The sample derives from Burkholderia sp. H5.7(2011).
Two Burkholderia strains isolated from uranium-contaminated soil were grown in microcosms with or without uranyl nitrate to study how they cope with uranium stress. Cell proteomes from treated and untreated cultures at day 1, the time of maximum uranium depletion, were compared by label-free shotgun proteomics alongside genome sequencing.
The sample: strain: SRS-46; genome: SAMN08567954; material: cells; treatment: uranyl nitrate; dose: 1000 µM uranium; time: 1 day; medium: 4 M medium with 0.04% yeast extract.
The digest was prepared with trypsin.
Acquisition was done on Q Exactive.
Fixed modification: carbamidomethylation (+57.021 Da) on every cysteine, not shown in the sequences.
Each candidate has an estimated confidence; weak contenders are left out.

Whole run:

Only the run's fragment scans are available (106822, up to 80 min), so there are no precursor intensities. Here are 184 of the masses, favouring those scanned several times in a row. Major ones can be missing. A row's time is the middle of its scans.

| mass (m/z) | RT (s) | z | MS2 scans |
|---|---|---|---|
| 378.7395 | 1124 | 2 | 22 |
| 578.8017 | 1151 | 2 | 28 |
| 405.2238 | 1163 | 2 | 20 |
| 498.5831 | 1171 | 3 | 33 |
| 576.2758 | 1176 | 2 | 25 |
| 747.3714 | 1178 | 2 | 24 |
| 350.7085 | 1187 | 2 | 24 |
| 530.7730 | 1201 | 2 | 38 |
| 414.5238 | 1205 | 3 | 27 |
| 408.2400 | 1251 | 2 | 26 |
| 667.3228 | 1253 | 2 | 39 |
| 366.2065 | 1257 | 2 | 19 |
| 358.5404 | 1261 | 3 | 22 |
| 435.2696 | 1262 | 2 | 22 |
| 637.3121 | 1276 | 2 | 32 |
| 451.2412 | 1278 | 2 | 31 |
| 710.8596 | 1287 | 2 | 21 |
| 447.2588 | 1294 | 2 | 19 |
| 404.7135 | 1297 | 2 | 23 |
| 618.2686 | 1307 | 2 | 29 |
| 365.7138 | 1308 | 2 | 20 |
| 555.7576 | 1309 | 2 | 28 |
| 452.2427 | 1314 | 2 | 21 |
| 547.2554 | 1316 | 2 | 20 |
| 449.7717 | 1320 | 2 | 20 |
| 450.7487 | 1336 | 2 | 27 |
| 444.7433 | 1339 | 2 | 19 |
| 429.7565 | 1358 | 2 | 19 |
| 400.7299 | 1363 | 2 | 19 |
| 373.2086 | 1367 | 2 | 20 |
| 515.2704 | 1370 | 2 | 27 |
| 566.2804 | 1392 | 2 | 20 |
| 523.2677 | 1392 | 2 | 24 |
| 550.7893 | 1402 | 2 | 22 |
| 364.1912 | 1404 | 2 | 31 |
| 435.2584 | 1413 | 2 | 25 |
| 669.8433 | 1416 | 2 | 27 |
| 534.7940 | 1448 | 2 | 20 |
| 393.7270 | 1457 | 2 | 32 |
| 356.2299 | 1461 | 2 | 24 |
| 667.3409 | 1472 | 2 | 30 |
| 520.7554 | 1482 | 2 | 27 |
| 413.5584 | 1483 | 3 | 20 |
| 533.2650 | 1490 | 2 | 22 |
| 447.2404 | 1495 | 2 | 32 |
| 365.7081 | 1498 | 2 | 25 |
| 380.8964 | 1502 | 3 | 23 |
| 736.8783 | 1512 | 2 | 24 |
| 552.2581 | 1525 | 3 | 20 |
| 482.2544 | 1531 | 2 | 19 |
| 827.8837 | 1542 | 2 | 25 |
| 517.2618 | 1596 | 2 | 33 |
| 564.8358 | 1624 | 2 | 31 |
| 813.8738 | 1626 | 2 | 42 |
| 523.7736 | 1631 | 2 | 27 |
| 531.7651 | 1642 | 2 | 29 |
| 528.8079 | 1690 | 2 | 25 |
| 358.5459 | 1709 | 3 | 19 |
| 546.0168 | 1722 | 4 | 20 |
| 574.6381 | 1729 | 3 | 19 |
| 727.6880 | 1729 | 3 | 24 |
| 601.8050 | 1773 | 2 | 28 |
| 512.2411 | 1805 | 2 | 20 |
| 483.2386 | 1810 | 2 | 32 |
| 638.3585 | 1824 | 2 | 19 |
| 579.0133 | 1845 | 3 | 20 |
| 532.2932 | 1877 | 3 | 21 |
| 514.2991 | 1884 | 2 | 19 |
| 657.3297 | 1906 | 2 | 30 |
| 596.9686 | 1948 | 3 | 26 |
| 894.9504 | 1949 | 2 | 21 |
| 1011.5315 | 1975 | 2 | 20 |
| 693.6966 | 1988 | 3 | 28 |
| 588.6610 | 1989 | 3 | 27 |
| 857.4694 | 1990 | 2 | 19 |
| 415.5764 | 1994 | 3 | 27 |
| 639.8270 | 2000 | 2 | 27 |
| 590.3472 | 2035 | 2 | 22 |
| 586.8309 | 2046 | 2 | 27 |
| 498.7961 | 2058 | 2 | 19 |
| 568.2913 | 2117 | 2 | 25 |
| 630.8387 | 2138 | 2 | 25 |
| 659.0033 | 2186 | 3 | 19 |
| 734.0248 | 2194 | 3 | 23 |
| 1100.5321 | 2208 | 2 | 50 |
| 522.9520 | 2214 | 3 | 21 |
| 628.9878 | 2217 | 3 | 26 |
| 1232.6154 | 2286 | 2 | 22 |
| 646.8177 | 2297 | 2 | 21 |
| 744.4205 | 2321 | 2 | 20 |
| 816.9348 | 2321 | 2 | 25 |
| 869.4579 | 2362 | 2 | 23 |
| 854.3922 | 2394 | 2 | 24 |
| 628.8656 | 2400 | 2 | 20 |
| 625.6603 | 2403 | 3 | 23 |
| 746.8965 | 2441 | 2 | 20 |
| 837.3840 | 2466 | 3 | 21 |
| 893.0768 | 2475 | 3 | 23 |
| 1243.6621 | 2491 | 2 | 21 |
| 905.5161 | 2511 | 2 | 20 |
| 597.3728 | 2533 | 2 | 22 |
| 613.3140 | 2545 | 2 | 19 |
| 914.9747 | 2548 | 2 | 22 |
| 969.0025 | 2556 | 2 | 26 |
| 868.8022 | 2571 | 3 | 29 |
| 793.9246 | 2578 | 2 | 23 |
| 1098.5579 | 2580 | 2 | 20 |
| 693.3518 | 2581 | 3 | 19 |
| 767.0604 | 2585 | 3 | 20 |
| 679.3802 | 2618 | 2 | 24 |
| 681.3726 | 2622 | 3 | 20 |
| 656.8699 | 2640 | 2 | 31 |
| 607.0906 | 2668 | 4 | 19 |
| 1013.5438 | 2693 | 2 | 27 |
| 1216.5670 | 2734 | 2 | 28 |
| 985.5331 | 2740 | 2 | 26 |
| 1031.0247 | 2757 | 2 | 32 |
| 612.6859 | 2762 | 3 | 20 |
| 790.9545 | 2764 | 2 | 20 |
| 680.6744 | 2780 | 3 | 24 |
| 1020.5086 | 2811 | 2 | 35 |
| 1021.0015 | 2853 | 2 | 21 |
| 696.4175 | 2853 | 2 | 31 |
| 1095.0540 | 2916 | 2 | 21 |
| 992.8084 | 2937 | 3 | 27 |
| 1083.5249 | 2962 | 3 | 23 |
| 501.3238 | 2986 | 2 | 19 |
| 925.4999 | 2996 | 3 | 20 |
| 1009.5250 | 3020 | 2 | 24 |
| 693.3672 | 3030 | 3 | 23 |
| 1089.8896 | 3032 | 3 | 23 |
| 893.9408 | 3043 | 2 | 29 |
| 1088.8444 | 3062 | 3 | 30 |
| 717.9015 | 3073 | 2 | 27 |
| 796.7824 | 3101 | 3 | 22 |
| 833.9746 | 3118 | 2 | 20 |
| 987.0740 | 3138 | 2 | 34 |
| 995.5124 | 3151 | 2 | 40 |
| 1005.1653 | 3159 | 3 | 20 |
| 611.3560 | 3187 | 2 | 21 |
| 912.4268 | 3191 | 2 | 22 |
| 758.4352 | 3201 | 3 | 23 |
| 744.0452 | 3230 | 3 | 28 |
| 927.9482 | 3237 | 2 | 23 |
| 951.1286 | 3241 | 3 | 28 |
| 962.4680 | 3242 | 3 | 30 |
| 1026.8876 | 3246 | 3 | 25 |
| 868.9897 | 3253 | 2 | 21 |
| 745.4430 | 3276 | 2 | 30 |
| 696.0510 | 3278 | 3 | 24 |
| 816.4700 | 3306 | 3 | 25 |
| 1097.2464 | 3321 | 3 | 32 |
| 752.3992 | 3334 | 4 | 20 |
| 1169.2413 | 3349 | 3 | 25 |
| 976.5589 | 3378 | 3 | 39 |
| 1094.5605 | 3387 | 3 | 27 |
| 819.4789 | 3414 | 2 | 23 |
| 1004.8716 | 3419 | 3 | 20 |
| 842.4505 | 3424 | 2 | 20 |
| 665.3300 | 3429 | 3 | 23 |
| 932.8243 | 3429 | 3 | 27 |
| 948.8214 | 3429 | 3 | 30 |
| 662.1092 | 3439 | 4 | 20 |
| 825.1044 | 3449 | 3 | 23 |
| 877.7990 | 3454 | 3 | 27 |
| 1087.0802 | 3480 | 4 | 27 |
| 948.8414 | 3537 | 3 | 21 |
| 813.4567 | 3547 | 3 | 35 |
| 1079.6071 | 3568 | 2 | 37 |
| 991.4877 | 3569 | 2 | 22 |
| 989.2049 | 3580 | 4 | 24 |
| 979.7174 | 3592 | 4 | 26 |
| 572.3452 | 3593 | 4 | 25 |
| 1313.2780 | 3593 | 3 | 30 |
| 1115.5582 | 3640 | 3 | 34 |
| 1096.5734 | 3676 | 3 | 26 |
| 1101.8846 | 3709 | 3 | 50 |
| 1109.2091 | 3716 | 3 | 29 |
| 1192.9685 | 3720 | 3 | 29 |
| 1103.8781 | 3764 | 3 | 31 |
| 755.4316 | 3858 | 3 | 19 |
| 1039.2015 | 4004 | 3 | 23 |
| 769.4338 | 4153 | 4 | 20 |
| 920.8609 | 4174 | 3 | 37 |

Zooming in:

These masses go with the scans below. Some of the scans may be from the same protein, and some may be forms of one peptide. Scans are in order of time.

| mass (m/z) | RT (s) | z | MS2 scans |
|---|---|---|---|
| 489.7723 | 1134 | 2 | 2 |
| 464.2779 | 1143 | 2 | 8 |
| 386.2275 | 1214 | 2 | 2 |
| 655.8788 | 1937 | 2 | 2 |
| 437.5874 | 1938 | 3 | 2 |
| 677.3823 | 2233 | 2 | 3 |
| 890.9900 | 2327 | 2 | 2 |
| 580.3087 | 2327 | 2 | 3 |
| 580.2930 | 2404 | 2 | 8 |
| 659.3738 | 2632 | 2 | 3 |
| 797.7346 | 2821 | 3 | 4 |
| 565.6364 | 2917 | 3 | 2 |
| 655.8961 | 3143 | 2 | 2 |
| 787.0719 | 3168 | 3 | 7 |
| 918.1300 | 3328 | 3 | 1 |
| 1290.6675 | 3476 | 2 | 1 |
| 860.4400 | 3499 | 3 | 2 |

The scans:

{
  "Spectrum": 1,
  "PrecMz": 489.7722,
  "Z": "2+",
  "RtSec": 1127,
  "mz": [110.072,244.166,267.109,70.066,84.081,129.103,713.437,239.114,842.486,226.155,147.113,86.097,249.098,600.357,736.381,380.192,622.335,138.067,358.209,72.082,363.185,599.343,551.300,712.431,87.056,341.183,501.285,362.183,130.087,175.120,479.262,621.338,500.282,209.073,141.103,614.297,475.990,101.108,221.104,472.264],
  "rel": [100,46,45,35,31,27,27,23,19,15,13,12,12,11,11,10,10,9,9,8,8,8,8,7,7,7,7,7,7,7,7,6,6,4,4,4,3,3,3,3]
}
Proposed peptides:
  HEIVAANPK, 0.99
Assigned peaks:
70.066,imm(P)
72.082,imm(V)
84.081,imm(K-NH3)
86.097,imm(L/I)
87.056,imm(N)
101.108,imm(K)
110.072,imm(H)
129.103,y1-H2O+
130.087,y1-NH3+
147.113,y1+
226.155,y2-H2O+
239.114,a2+
244.166,y2+
249.098,b2-H2O+
267.109,b2+
341.183,y3-NH3+
358.209,y3+
362.183,b3-H2O+
380.192,b3+
479.262,b4+
500.282,y5+
621.338,b6+
712.431,y7+

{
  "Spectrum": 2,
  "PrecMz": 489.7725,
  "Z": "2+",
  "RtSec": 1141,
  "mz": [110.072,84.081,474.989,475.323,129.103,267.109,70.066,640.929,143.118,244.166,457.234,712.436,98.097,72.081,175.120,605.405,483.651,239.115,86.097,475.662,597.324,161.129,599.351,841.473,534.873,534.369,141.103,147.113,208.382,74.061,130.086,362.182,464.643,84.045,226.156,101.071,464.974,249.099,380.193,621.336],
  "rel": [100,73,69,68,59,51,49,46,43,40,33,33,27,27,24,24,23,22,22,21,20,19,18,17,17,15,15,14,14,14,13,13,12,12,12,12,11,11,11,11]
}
The same precursor as scan 1 and at about the same time. Recurring here: scan 1's b2+, b3+, b6+, y1+, y2+ and y7+.
Proposed peptides:
  HEIVAANPK, 0.99
Assigned peaks:
70.066,imm(P)
72.081,imm(V)
84.045,imm(E-H2O)
84.081,imm(K-NH3)
86.097,imm(L/I)
110.072,imm(H)
129.103,y1-H2O+
130.086,y1-NH3+
147.113,y1+
226.156,y2-H2O+
239.115,a2+
244.166,y2+
249.099,b2-H2O+
267.109,b2+
362.182,b3-H2O+
380.193,b3+
599.351,y6+
621.336,b6+
712.436,y7+
841.473,y8+

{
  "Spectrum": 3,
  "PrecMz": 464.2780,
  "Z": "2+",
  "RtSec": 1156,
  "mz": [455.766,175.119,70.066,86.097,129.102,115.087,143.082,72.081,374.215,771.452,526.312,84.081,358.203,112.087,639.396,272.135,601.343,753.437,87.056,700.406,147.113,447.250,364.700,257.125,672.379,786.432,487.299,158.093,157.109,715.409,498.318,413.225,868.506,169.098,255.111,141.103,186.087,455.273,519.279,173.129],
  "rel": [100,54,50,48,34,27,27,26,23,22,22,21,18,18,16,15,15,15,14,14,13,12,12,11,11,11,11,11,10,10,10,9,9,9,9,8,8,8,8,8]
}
Proposed peptides:
  RAGQIINR, 0.99
Assigned peaks:
86.097,imm(L/I)
87.056,imm(N)
112.087,imm(R-NH3)
157.109,y1-H2O+
158.093,y1-NH3+
175.119,y1+
186.087,int. GQ
257.125,int. AGQ
272.135,y2-NH3+
413.225,b4+
455.273,parent-H2O++
455.766,parent-NH3++
498.318,a5+
526.312,b5+
639.396,b6+
700.406,y6+
753.437,b7+
771.452,y7+

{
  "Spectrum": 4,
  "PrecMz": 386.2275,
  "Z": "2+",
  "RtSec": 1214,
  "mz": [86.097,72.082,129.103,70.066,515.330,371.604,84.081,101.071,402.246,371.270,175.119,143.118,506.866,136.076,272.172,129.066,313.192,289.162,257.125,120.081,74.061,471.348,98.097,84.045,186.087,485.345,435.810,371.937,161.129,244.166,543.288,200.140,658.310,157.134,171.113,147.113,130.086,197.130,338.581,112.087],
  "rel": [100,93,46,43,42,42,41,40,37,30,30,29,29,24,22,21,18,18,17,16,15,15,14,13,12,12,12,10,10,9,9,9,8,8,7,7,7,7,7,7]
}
Proposed peptides:
  AGQIINR, 0.75
Assigned peaks:
84.045,imm(Q-NH3)
86.097,imm(L/I)
101.071,a2+
112.087,imm(R-NH3)
129.066,b2+
175.119,y1+
257.125,b3+
289.162,y2+
402.246,y3+
515.330,y4+

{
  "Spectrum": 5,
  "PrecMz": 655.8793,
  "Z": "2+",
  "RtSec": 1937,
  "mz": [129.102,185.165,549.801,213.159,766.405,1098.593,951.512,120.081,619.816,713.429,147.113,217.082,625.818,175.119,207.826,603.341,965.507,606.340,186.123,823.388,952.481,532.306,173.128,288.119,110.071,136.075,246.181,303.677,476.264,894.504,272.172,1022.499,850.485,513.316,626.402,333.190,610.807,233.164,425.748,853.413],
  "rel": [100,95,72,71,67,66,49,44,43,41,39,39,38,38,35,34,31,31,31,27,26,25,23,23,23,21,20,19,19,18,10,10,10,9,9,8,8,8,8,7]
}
Proposed peptides:
  VLFGKYAGQTVK, 0.99
Assigned peaks:
120.081,imm(F)
129.102,y1-H2O+
136.075,imm(Y)
147.113,y1+
185.165,a2+
186.123,int. GK
213.159,b2+
246.181,y2+
333.190,int. FGK
476.264,y9++
532.306,y5+
549.801,y10++
603.341,y6+
606.340,y11++
766.405,y7+
894.504,y8+
951.512,y9+
1098.593,y10+

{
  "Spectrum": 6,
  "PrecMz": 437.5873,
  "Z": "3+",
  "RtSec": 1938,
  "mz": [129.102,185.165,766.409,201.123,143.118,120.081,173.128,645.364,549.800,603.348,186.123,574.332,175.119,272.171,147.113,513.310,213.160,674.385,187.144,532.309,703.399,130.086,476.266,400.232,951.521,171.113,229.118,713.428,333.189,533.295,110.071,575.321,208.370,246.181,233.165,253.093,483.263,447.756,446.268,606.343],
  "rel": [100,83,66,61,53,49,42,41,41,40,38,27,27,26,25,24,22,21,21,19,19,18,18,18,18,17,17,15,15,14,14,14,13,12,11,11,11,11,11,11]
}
The same neutral mass as scan 5, at another charge and at about the same time. The peaks in common include that scan's y2+, y5+, y6+, y7+, y9+, y9++, y10++ and y11++.
Proposed peptides:
  VLFGKYAGQTVK, 0.99
Assigned peaks:
120.081,imm(F)
129.102,y1-H2O+
130.086,y1-NH3+
147.113,y1+
173.128,int. TV-CO
185.165,a2+
186.123,int. GK
201.123,int. TV
213.160,b2+
246.181,y2+
333.189,int. FGK
447.756,y8++
476.266,y9++
532.309,y5+
533.295,b10++
549.800,y10++
603.348,y6+
606.343,y11++
766.409,y7+
951.521,y9+

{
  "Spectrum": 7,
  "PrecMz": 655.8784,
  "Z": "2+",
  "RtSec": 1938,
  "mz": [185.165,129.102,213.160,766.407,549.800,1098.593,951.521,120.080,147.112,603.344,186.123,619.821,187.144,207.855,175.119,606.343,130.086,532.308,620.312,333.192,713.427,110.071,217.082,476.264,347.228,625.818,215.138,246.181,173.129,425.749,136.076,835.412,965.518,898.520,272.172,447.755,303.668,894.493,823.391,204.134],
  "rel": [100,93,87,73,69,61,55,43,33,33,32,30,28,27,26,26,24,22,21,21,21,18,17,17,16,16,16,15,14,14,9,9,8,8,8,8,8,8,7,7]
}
The same precursor as scan 5 and at about the same time. The peaks in common include scan 5's y6+, y7+, y8+, y9+, y9++, y10+, y10++ and y11++.
Proposed peptides:
  VLFGKYAGQTVK, 0.99
Assigned peaks:
120.080,imm(F)
129.102,y1-H2O+
130.086,y1-NH3+
136.076,imm(Y)
147.112,y1+
185.165,a2+
186.123,int. GK
213.160,b2+
246.181,y2+
333.192,int. FGK
347.228,y3+
447.755,y8++
476.264,y9++
532.308,y5+
549.800,y10++
603.344,y6+
606.343,y11++
766.407,y7+
894.493,y8+
951.521,y9+
1098.593,y10+

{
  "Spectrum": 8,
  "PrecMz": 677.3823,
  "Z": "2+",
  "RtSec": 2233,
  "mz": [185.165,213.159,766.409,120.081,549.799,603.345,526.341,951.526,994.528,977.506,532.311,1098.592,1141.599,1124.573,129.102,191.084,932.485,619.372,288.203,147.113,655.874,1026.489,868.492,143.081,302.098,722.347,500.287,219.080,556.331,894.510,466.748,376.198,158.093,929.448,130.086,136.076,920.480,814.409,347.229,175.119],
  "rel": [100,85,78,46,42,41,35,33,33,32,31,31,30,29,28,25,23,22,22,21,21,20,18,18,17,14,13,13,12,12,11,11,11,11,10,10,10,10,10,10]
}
Compared with scan 5, the neutral mass is about 43.01 Da heavier. The peaks in common include that scan's b2+, y1+, y5+, y6+ and y7+. Shifted by that mass: that scan's y9+ to 994.528, y10+ to 1141.599.
Proposed peptides:
  VLFGK(+43.01)YAGQTVK, 0.85
  (+43.01)-VLFGKYAGQTVK, 0.05
Too few site-determining ions to place the modification firmly.
Assigned peaks (best match):
120.081,imm(F)
129.102,y1-H2O+
130.086,y1-NH3+
136.076,imm(Y)
147.113,y1+
185.165,a2+
213.159,b2+
347.229,y3+
376.198,int. FGK(+43.01)
532.311,y5+
603.345,y6+
766.409,y7+
920.480,y8-NH3+
977.506,y9-NH3+
994.528,y9+
1124.573,y10-NH3+
1141.599,y10+

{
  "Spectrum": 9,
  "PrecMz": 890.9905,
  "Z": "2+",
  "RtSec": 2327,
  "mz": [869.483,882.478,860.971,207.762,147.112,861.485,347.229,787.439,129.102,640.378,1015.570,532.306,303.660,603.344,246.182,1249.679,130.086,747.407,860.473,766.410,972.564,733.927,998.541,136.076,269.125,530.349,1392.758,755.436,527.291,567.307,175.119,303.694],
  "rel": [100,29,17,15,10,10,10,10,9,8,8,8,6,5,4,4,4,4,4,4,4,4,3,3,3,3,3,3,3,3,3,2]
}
Compared with scan 8, this peptide measures about 427.22 Da heavier. Recurring here: that scan's y1+, y3+, y5+, y6+ and y7+. Shifted by that mass: scan 8's b2+ to 640.378 (b6+ here).
Proposed peptides:
  VGDRVLFGK(+43.01)YAGQTVK, 0.90
Assigned peaks:
129.102,a2+
130.086,y1-NH3+
136.076,imm(Y)
147.112,y1+
246.182,y2+
347.229,y3+
527.291,b5+
532.306,y5+
603.344,y6+
640.378,b6+
755.436,y13++
766.410,y7+
787.439,b7+
882.478,parent-NH3++
998.541,b9-NH3+
1015.570,b9+
1249.679,b11+

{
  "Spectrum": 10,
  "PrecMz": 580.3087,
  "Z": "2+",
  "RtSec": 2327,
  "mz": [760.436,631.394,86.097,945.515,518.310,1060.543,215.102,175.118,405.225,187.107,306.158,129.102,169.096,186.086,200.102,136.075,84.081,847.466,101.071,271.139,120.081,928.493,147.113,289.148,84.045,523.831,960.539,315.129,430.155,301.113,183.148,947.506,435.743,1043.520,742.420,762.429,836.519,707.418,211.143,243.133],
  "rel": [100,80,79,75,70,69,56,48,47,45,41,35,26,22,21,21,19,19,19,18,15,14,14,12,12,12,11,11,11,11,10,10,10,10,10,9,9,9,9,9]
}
Proposed peptides:
  VDGQELLVMR, 0.99
Assigned peaks:
84.045,imm(E-H2O)
86.097,imm(L/I)
101.071,imm(Q)
175.118,y1+
186.086,int. GQ
187.107,a2+
215.102,b2+
243.133,int. EL
301.113,int. DGQ
306.158,y2+
315.129,int. GQE
405.225,y3+
430.155,int. DGQE
435.743,y7-H2O++
518.310,y4+
631.394,y5+
742.420,y6-H2O+
760.436,y6+
928.493,y8-NH3+
945.515,y8+
1043.520,y9-NH3+
1060.543,y9+

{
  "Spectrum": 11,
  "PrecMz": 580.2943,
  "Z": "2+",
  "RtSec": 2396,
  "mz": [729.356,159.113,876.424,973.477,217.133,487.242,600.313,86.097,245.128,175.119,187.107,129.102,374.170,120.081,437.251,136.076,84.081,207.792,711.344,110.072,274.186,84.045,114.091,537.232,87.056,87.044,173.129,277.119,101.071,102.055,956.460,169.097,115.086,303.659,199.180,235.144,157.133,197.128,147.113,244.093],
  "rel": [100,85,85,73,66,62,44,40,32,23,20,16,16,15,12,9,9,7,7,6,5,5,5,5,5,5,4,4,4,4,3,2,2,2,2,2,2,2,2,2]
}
Proposed peptides:
  SVPFEYYVR, 0.99
Assigned peaks:
84.045,imm(E-H2O)
102.055,imm(E)
120.081,imm(F)
136.076,imm(Y)
159.113,a2+
169.097,b2-H2O+
175.119,y1+
187.107,b2+
197.128,int. VP
217.133,int. PF-CO
245.128,int. PF
274.186,y2+
277.119,int. FE
374.170,int. PFE
437.251,y3+
487.242,y7++
537.232,int. PFEY
600.313,y4+
711.344,y5-H2O+
729.356,y5+
876.424,y6+
973.477,y7+

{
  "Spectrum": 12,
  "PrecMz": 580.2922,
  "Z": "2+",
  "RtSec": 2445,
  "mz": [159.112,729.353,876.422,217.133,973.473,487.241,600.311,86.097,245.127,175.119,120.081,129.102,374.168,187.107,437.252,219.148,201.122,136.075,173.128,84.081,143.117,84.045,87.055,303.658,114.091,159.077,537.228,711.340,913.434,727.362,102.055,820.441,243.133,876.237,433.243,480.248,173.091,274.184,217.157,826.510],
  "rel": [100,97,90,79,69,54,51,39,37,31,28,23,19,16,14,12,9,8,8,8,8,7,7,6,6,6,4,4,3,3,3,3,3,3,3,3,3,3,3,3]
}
Same precursor as scan 11. The peaks in common include scan 11's y1+, y2+, y3+, y4+, y5+, y6+, y7+ and y7++.
Proposed peptides:
  SVPFEYYVR, 0.99
Assigned peaks:
84.045,imm(E-H2O)
102.055,imm(E)
120.081,imm(F)
136.075,imm(Y)
159.112,a2+
175.119,y1+
187.107,b2+
217.133,int. PF-CO
245.127,int. PF
274.184,y2+
374.168,int. PFE
437.252,y3+
487.241,y7++
537.228,int. PFEY
600.311,y4+
711.340,y5-H2O+
729.353,y5+
876.422,y6+
973.473,y7+

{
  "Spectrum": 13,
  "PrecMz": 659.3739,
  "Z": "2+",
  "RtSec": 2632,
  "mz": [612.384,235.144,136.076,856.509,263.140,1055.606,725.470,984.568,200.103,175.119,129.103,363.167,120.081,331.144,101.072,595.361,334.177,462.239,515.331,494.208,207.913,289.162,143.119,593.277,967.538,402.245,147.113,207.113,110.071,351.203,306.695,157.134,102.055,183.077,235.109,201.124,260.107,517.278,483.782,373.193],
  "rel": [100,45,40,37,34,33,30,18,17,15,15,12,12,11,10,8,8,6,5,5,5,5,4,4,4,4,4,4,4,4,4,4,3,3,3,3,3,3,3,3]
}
Proposed peptides:
  VYAQMIPILNR, 0.99
Assigned peaks:
101.072,imm(Q)
136.076,imm(Y)
175.119,y1+
200.103,int. AQ
207.113,int. YA-CO
235.109,int. YA
235.144,a2+
260.107,int. QM
263.140,b2+
289.162,y2+
306.695,y5++
331.144,int. AQM
334.177,b3+
363.167,int. YAQ
373.193,int. QMI
402.245,y3+
462.239,b4+
494.208,int. YAQM
515.331,y4+
593.277,b5+
595.361,y5-NH3+
612.384,y5+
725.470,y6+
856.509,y7+
967.538,y8-NH3+
984.568,y8+
1055.606,y9+

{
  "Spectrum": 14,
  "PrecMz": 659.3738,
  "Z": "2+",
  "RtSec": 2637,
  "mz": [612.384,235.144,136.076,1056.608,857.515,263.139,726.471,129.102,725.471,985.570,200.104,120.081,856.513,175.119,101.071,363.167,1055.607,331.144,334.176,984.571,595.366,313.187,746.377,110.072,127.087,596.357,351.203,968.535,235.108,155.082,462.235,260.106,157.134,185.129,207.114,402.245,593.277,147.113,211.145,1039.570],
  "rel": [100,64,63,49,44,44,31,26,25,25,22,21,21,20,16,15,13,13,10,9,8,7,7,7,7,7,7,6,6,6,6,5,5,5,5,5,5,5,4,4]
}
The same precursor as scan 13 and at about the same time. The peaks in common include that scan's b5+, y1+, y3+, y5+, y6+, y7+, y8+ and y9+.
Proposed peptides:
  VYAQMIPILNR, 0.99
Assigned peaks:
101.071,imm(Q)
136.076,imm(Y)
175.119,y1+
200.104,int. AQ
207.114,int. YA-CO
211.145,int. IP
235.108,int. YA
235.144,a2+
260.106,int. QM
263.139,b2+
331.144,int. AQM
334.176,b3+
363.167,int. YAQ
402.245,y3+
462.235,b4+
593.277,b5+
612.384,y5+
725.471,y6+
856.513,y7+
984.571,y8+
1055.607,y9+

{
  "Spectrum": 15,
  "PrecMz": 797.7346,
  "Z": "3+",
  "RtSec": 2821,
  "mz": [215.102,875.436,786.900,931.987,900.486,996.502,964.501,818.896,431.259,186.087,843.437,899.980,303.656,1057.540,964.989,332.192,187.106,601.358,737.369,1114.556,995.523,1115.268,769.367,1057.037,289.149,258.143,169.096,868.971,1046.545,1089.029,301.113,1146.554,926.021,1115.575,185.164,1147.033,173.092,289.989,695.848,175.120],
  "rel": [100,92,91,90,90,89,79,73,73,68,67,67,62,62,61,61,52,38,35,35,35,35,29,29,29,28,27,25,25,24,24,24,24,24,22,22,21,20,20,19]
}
Proposed peptides:
  VDGQELLVM(+15.99)REEDIM(+15.99)AVVNAK, 0.99
Assigned peaks:
186.087,int. GQ
187.106,a2+
215.102,b2+
301.113,int. DGQ
332.192,y3+
431.259,y4+
601.358,y6+
695.848,y12++
737.369,b7-H2O+
769.367,y13++
786.900,y14-CH4SO++
818.896,y14++
843.437,y15-CH4SO++
875.436,y15++
899.980,y16-CH4SO++
900.486,y16-CH4SO++ isotope
931.987,y16++
964.501,y17-CH4SO++
996.502,y17++
1057.037,y19-CH4SO++
1057.540,y19-CH4SO++ isotope
1089.029,y19++
1114.556,y20-CH4SO++
1146.554,y20++

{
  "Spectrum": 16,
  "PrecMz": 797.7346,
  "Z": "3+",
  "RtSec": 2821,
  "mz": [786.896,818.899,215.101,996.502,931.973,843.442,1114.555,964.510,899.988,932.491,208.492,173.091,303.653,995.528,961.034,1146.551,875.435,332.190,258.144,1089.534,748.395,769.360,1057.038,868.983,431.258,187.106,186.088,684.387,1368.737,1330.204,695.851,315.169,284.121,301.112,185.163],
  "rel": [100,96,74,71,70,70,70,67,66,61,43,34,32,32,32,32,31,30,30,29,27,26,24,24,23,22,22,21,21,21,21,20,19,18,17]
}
Same precursor as scan 15 and at about the same time. Shared peaks include scan 15's y4+, y12++, y13++, y14++, y15++, y16++, y17++ and y20++.
Proposed peptides:
  VDGQELLVM(+15.99)REEDIM(+15.99)AVVNAK, 0.99
Assigned peaks:
187.106,a2+
215.101,b2+
301.112,int. DGQ
315.169,y3-NH3+
332.190,y3+
431.258,y4+
695.851,y12++
748.395,y7+
769.360,y13++
786.896,y14-CH4SO++
818.899,y14++
843.442,y15-CH4SO++
875.435,y15++
899.988,y16-CH4SO++
931.973,y16++
996.502,y17++
1114.555,y20-CH4SO++
1146.551,y20++

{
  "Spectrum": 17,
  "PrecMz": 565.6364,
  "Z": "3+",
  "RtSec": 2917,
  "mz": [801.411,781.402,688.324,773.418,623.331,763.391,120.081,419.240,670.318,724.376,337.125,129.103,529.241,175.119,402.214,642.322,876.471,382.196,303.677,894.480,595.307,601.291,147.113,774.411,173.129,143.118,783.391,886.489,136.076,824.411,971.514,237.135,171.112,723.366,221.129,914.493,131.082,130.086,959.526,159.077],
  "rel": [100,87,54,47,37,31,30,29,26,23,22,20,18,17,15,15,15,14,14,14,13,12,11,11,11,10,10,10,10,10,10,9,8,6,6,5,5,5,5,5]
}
Proposed peptides:
  DRLSESLIGTGFPFR, 0.99
Assigned peaks:
120.081,imm(F)
131.082,int. GT-CO
143.118,int. IG-CO
159.077,int. GT
171.112,int. IG
175.119,y1+
382.196,y7-H2O++
402.214,y3-NH3+
419.240,y3+
601.291,b5+
623.331,y5+
670.318,b6-H2O+
688.324,b6+
724.376,y6+
763.391,y7-H2O+
773.418,a7+
781.402,y7+
783.391,b7-H2O+
801.411,b7+
876.471,y8-H2O+
894.480,y8+
914.493,b8+
971.514,b9+

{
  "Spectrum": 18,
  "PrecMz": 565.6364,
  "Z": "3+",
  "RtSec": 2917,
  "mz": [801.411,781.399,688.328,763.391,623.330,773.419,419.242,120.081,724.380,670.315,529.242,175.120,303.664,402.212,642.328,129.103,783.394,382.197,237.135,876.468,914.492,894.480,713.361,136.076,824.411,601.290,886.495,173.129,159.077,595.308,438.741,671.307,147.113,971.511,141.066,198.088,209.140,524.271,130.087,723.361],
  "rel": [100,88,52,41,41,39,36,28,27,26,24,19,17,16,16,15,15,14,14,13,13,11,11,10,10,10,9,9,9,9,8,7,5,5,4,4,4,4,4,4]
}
The same precursor as scan 17 and at about the same time. The peaks in common include that scan's b8+, b9+, y1+, y3+, y5+, y6+, y7+ and y8+.
Proposed peptides:
  DRLSESLIGTGFPFR, 0.99
Assigned peaks:
120.081,imm(F)
141.066,int. GT-H2O
159.077,int. GT
175.120,y1+
382.197,y7-H2O++
402.212,y3-NH3+
419.242,y3+
438.741,y8-H2O++
601.290,b5+
623.330,y5+
670.315,b6-H2O+
671.307,b6-NH3+
688.328,b6+
724.380,y6+
763.391,y7-H2O+
773.419,a7+
781.399,y7+
783.394,b7-H2O+
801.411,b7+
876.468,y8-H2O+
886.495,a8+
894.480,y8+
914.492,b8+
971.511,b9+

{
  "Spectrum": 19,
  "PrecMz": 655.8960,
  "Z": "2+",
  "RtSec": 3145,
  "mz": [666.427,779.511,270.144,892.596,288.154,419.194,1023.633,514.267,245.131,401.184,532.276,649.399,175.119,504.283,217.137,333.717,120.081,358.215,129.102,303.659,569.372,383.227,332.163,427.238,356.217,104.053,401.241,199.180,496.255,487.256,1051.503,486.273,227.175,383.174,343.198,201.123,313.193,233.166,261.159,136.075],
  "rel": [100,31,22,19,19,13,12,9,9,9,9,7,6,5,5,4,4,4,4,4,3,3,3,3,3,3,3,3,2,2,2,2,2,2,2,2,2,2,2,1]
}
Proposed peptides:
  SSIMLIPPLLAR, 0.99
Assigned peaks:
104.053,imm(M)
175.119,y1+
199.180,int. LI-CO
201.123,int. SI
217.137,int. IM-CO
227.175,int. LI
245.131,int. IM
270.144,b3-H2O+
288.154,b3+
332.163,int. SIM
333.717,y6++
358.215,int. IML
401.184,b4-H2O+
419.194,b4+
504.283,a5+
514.267,b5-H2O+
532.276,b5+
569.372,y5+
649.399,y6-NH3+
666.427,y6+
779.511,y7+
892.596,y8+
1023.633,y9+

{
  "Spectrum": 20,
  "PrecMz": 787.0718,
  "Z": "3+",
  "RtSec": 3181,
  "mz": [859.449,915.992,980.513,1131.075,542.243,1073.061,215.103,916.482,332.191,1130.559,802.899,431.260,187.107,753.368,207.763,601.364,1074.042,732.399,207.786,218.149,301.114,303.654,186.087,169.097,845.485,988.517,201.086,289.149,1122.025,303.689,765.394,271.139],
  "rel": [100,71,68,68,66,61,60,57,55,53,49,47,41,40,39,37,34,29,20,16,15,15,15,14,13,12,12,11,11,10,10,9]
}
Against scan 15, the neutral mass is about 31.99 Da lighter. The peaks in common include scan 15's b2+, y3+, y4+ and y6+. Moved by the same mass, divided by the ion's charge: that scan's y13++ to 753.368, y14++ to 802.899, y15++ to 859.449, y16++ to 915.992, y17++ to 980.513.
Proposed peptides:
  VDGQELLVMREEDIMAVVNAK, 0.99
Assigned peaks:
186.087,int. GQ
187.107,a2+
215.103,b2+
218.149,y2+
301.114,int. DGQ
332.191,y3+
431.260,y4+
601.364,y6+
732.399,y7+
753.368,y13++
802.899,y14++
845.485,y8+
859.449,y15++
915.992,y16++
980.513,y17++
1073.061,y19++
1130.559,y20++

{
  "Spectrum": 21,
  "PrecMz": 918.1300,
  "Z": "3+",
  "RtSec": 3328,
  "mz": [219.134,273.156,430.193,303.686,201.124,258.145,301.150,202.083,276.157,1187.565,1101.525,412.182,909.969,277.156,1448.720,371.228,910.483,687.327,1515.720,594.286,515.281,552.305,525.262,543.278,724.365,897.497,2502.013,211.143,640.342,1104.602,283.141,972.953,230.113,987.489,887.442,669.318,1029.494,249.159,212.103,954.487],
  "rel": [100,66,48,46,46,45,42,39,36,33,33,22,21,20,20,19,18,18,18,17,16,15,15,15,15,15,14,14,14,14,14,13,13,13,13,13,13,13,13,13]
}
Proposed peptides:
  SGGVELGSPNAYDNNIRNLTQYLGSL, 0.90
Assigned peaks:
201.124,y2-H2O+
202.083,b3+
212.103,int. PN
219.134,y2+
230.113,int. TQ
249.159,int. YL-CO
258.145,y3-H2O+
273.156,a4+
276.157,y3+
277.156,int. YL
283.141,b4-H2O+
301.150,b4+
371.228,y4-H2O+
412.182,b5-H2O+
430.193,b5+
515.281,a6+
525.262,b6-H2O+
543.278,b6+
552.305,y5+
669.318,b8-H2O+
687.327,b8+

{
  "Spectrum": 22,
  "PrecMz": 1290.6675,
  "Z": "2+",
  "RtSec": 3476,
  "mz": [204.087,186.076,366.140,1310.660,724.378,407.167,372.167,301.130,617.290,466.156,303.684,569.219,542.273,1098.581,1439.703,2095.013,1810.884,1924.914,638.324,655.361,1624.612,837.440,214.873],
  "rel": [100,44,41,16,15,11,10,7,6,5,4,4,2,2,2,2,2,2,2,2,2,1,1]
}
Proposed peptides:
  NWAIGLNGTTLQPDNFLPFFGTR with an M+1 precursor, 0.70
  NWAIGLN(+0.98)GTTLQPDNFLPFFGTR, 0.10
  NWAIGLNGTTLQ(+0.98)PDNFLPFFGTR, 0.10
Deamidation and a 13C precursor both add about 1 Da.
Assigned peaks (best match):
301.130,b2+
372.167,b3+
542.273,b5+
638.324,b6-NH3+
655.361,b6+
724.378,y6+
1098.581,y9+
1310.660,y11+

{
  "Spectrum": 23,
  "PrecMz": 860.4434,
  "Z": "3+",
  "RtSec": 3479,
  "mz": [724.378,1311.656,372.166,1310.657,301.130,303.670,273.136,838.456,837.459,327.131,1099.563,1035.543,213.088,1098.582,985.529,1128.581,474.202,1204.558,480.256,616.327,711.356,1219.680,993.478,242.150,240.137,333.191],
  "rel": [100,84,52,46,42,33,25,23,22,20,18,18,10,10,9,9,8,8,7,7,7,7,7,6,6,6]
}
Proposed peptides:
  NWAIGLNGTTLQPDNFLPFFGTR, 0.90
Assigned peaks:
213.088,int. PD
242.150,int. LQ
273.136,a2+
301.130,b2+
327.131,int. PDN
333.191,y3+
372.166,b3+
474.202,int. PDNF
480.256,y4+
711.356,y12-NH3++
724.378,y6+
837.459,y7+
838.456,y7+ isotope
1098.582,y9+
1310.657,y11+

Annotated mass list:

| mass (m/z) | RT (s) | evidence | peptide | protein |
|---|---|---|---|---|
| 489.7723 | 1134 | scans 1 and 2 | HEIVAANPK | Inositol-1-monophosphatase (A0AAW3NDE4) |
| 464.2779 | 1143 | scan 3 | RAGQIINR | Inositol-1-monophosphatase (A0AAW3NDE4) |
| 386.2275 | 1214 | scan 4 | AGQIINR (uncertain) | Inositol-1-monophosphatase (A0AAW3NDE4), if the peptide is right |
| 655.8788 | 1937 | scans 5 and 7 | VLFGKYAGQTVK | groES |
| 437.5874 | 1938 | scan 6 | VLFGKYAGQTVK | groES |
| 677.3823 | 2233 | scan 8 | VLFGK(+43.01)YAGQTVK (site uncertain) | groES |
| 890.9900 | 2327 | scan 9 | VGDRVLFGK(+43.01)YAGQTVK | groES |
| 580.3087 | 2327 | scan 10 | VDGQELLVMR | groES |
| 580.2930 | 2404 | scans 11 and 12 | SVPFEYYVR | Uncharacterized protein (A0A104A7F0) |
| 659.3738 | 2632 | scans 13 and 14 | VYAQMIPILNR | Inositol-1-monophosphatase (A0AAW3NDE4) |
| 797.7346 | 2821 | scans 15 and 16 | VDGQELLVM(+15.99)REEDIM(+15.99)AVVNAK | groES |
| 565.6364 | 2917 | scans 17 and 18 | DRLSESLIGTGFPFR | Inositol-1-monophosphatase (A0AAW3NDE4) |
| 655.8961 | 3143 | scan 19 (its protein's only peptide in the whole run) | SSIMLIPPLLAR | UDP-N-acetylglucosamine 1-carboxyvinyltransferase (A0A117YUA1) (rests on one peptide) |
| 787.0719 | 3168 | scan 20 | VDGQELLVMREEDIMAVVNAK | groES |
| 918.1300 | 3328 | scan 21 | SGGVELGSPNAYDNNIRNLTQYLGSL | Uncharacterized protein (A0A104A7F0) |
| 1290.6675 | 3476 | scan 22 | NWAIGLNGTTLQPDNFLPFFGTR with an M+1 precursor (uncertain) | Uncharacterized protein (A0A104A7F0) |
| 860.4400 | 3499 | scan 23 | NWAIGLNGTTLQPDNFLPFFGTR | Uncharacterized protein (A0A104A7F0) |

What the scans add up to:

- Scans 1, 2, 3, 13, 14, 17 and 18: 4 peptides of Inositol-1-monophosphatase (WK53_28615, A0AAW3NDE4, Burkholderia ubonensis). These scans cover residues 14-21, 145-159 and 239-258 of its 267 residues. Scan 4 may belong here too.
- Scans 5, 6, 7, 8, 9, 10, 15, 16 and 20: 4 peptides of Co-chaperonin GroES (groES, Q9ZFE1, Burkholderia cepacia). These scans cover residues 61-97 of its 97 residues.
- Scans 11, 12, 21, 22 and 23: 3 peptides of Uncharacterized protein (WS90_26100, A0A104A7F0, Burkholderia cepacia). These scans cover residues 110-167 of its 167 residues.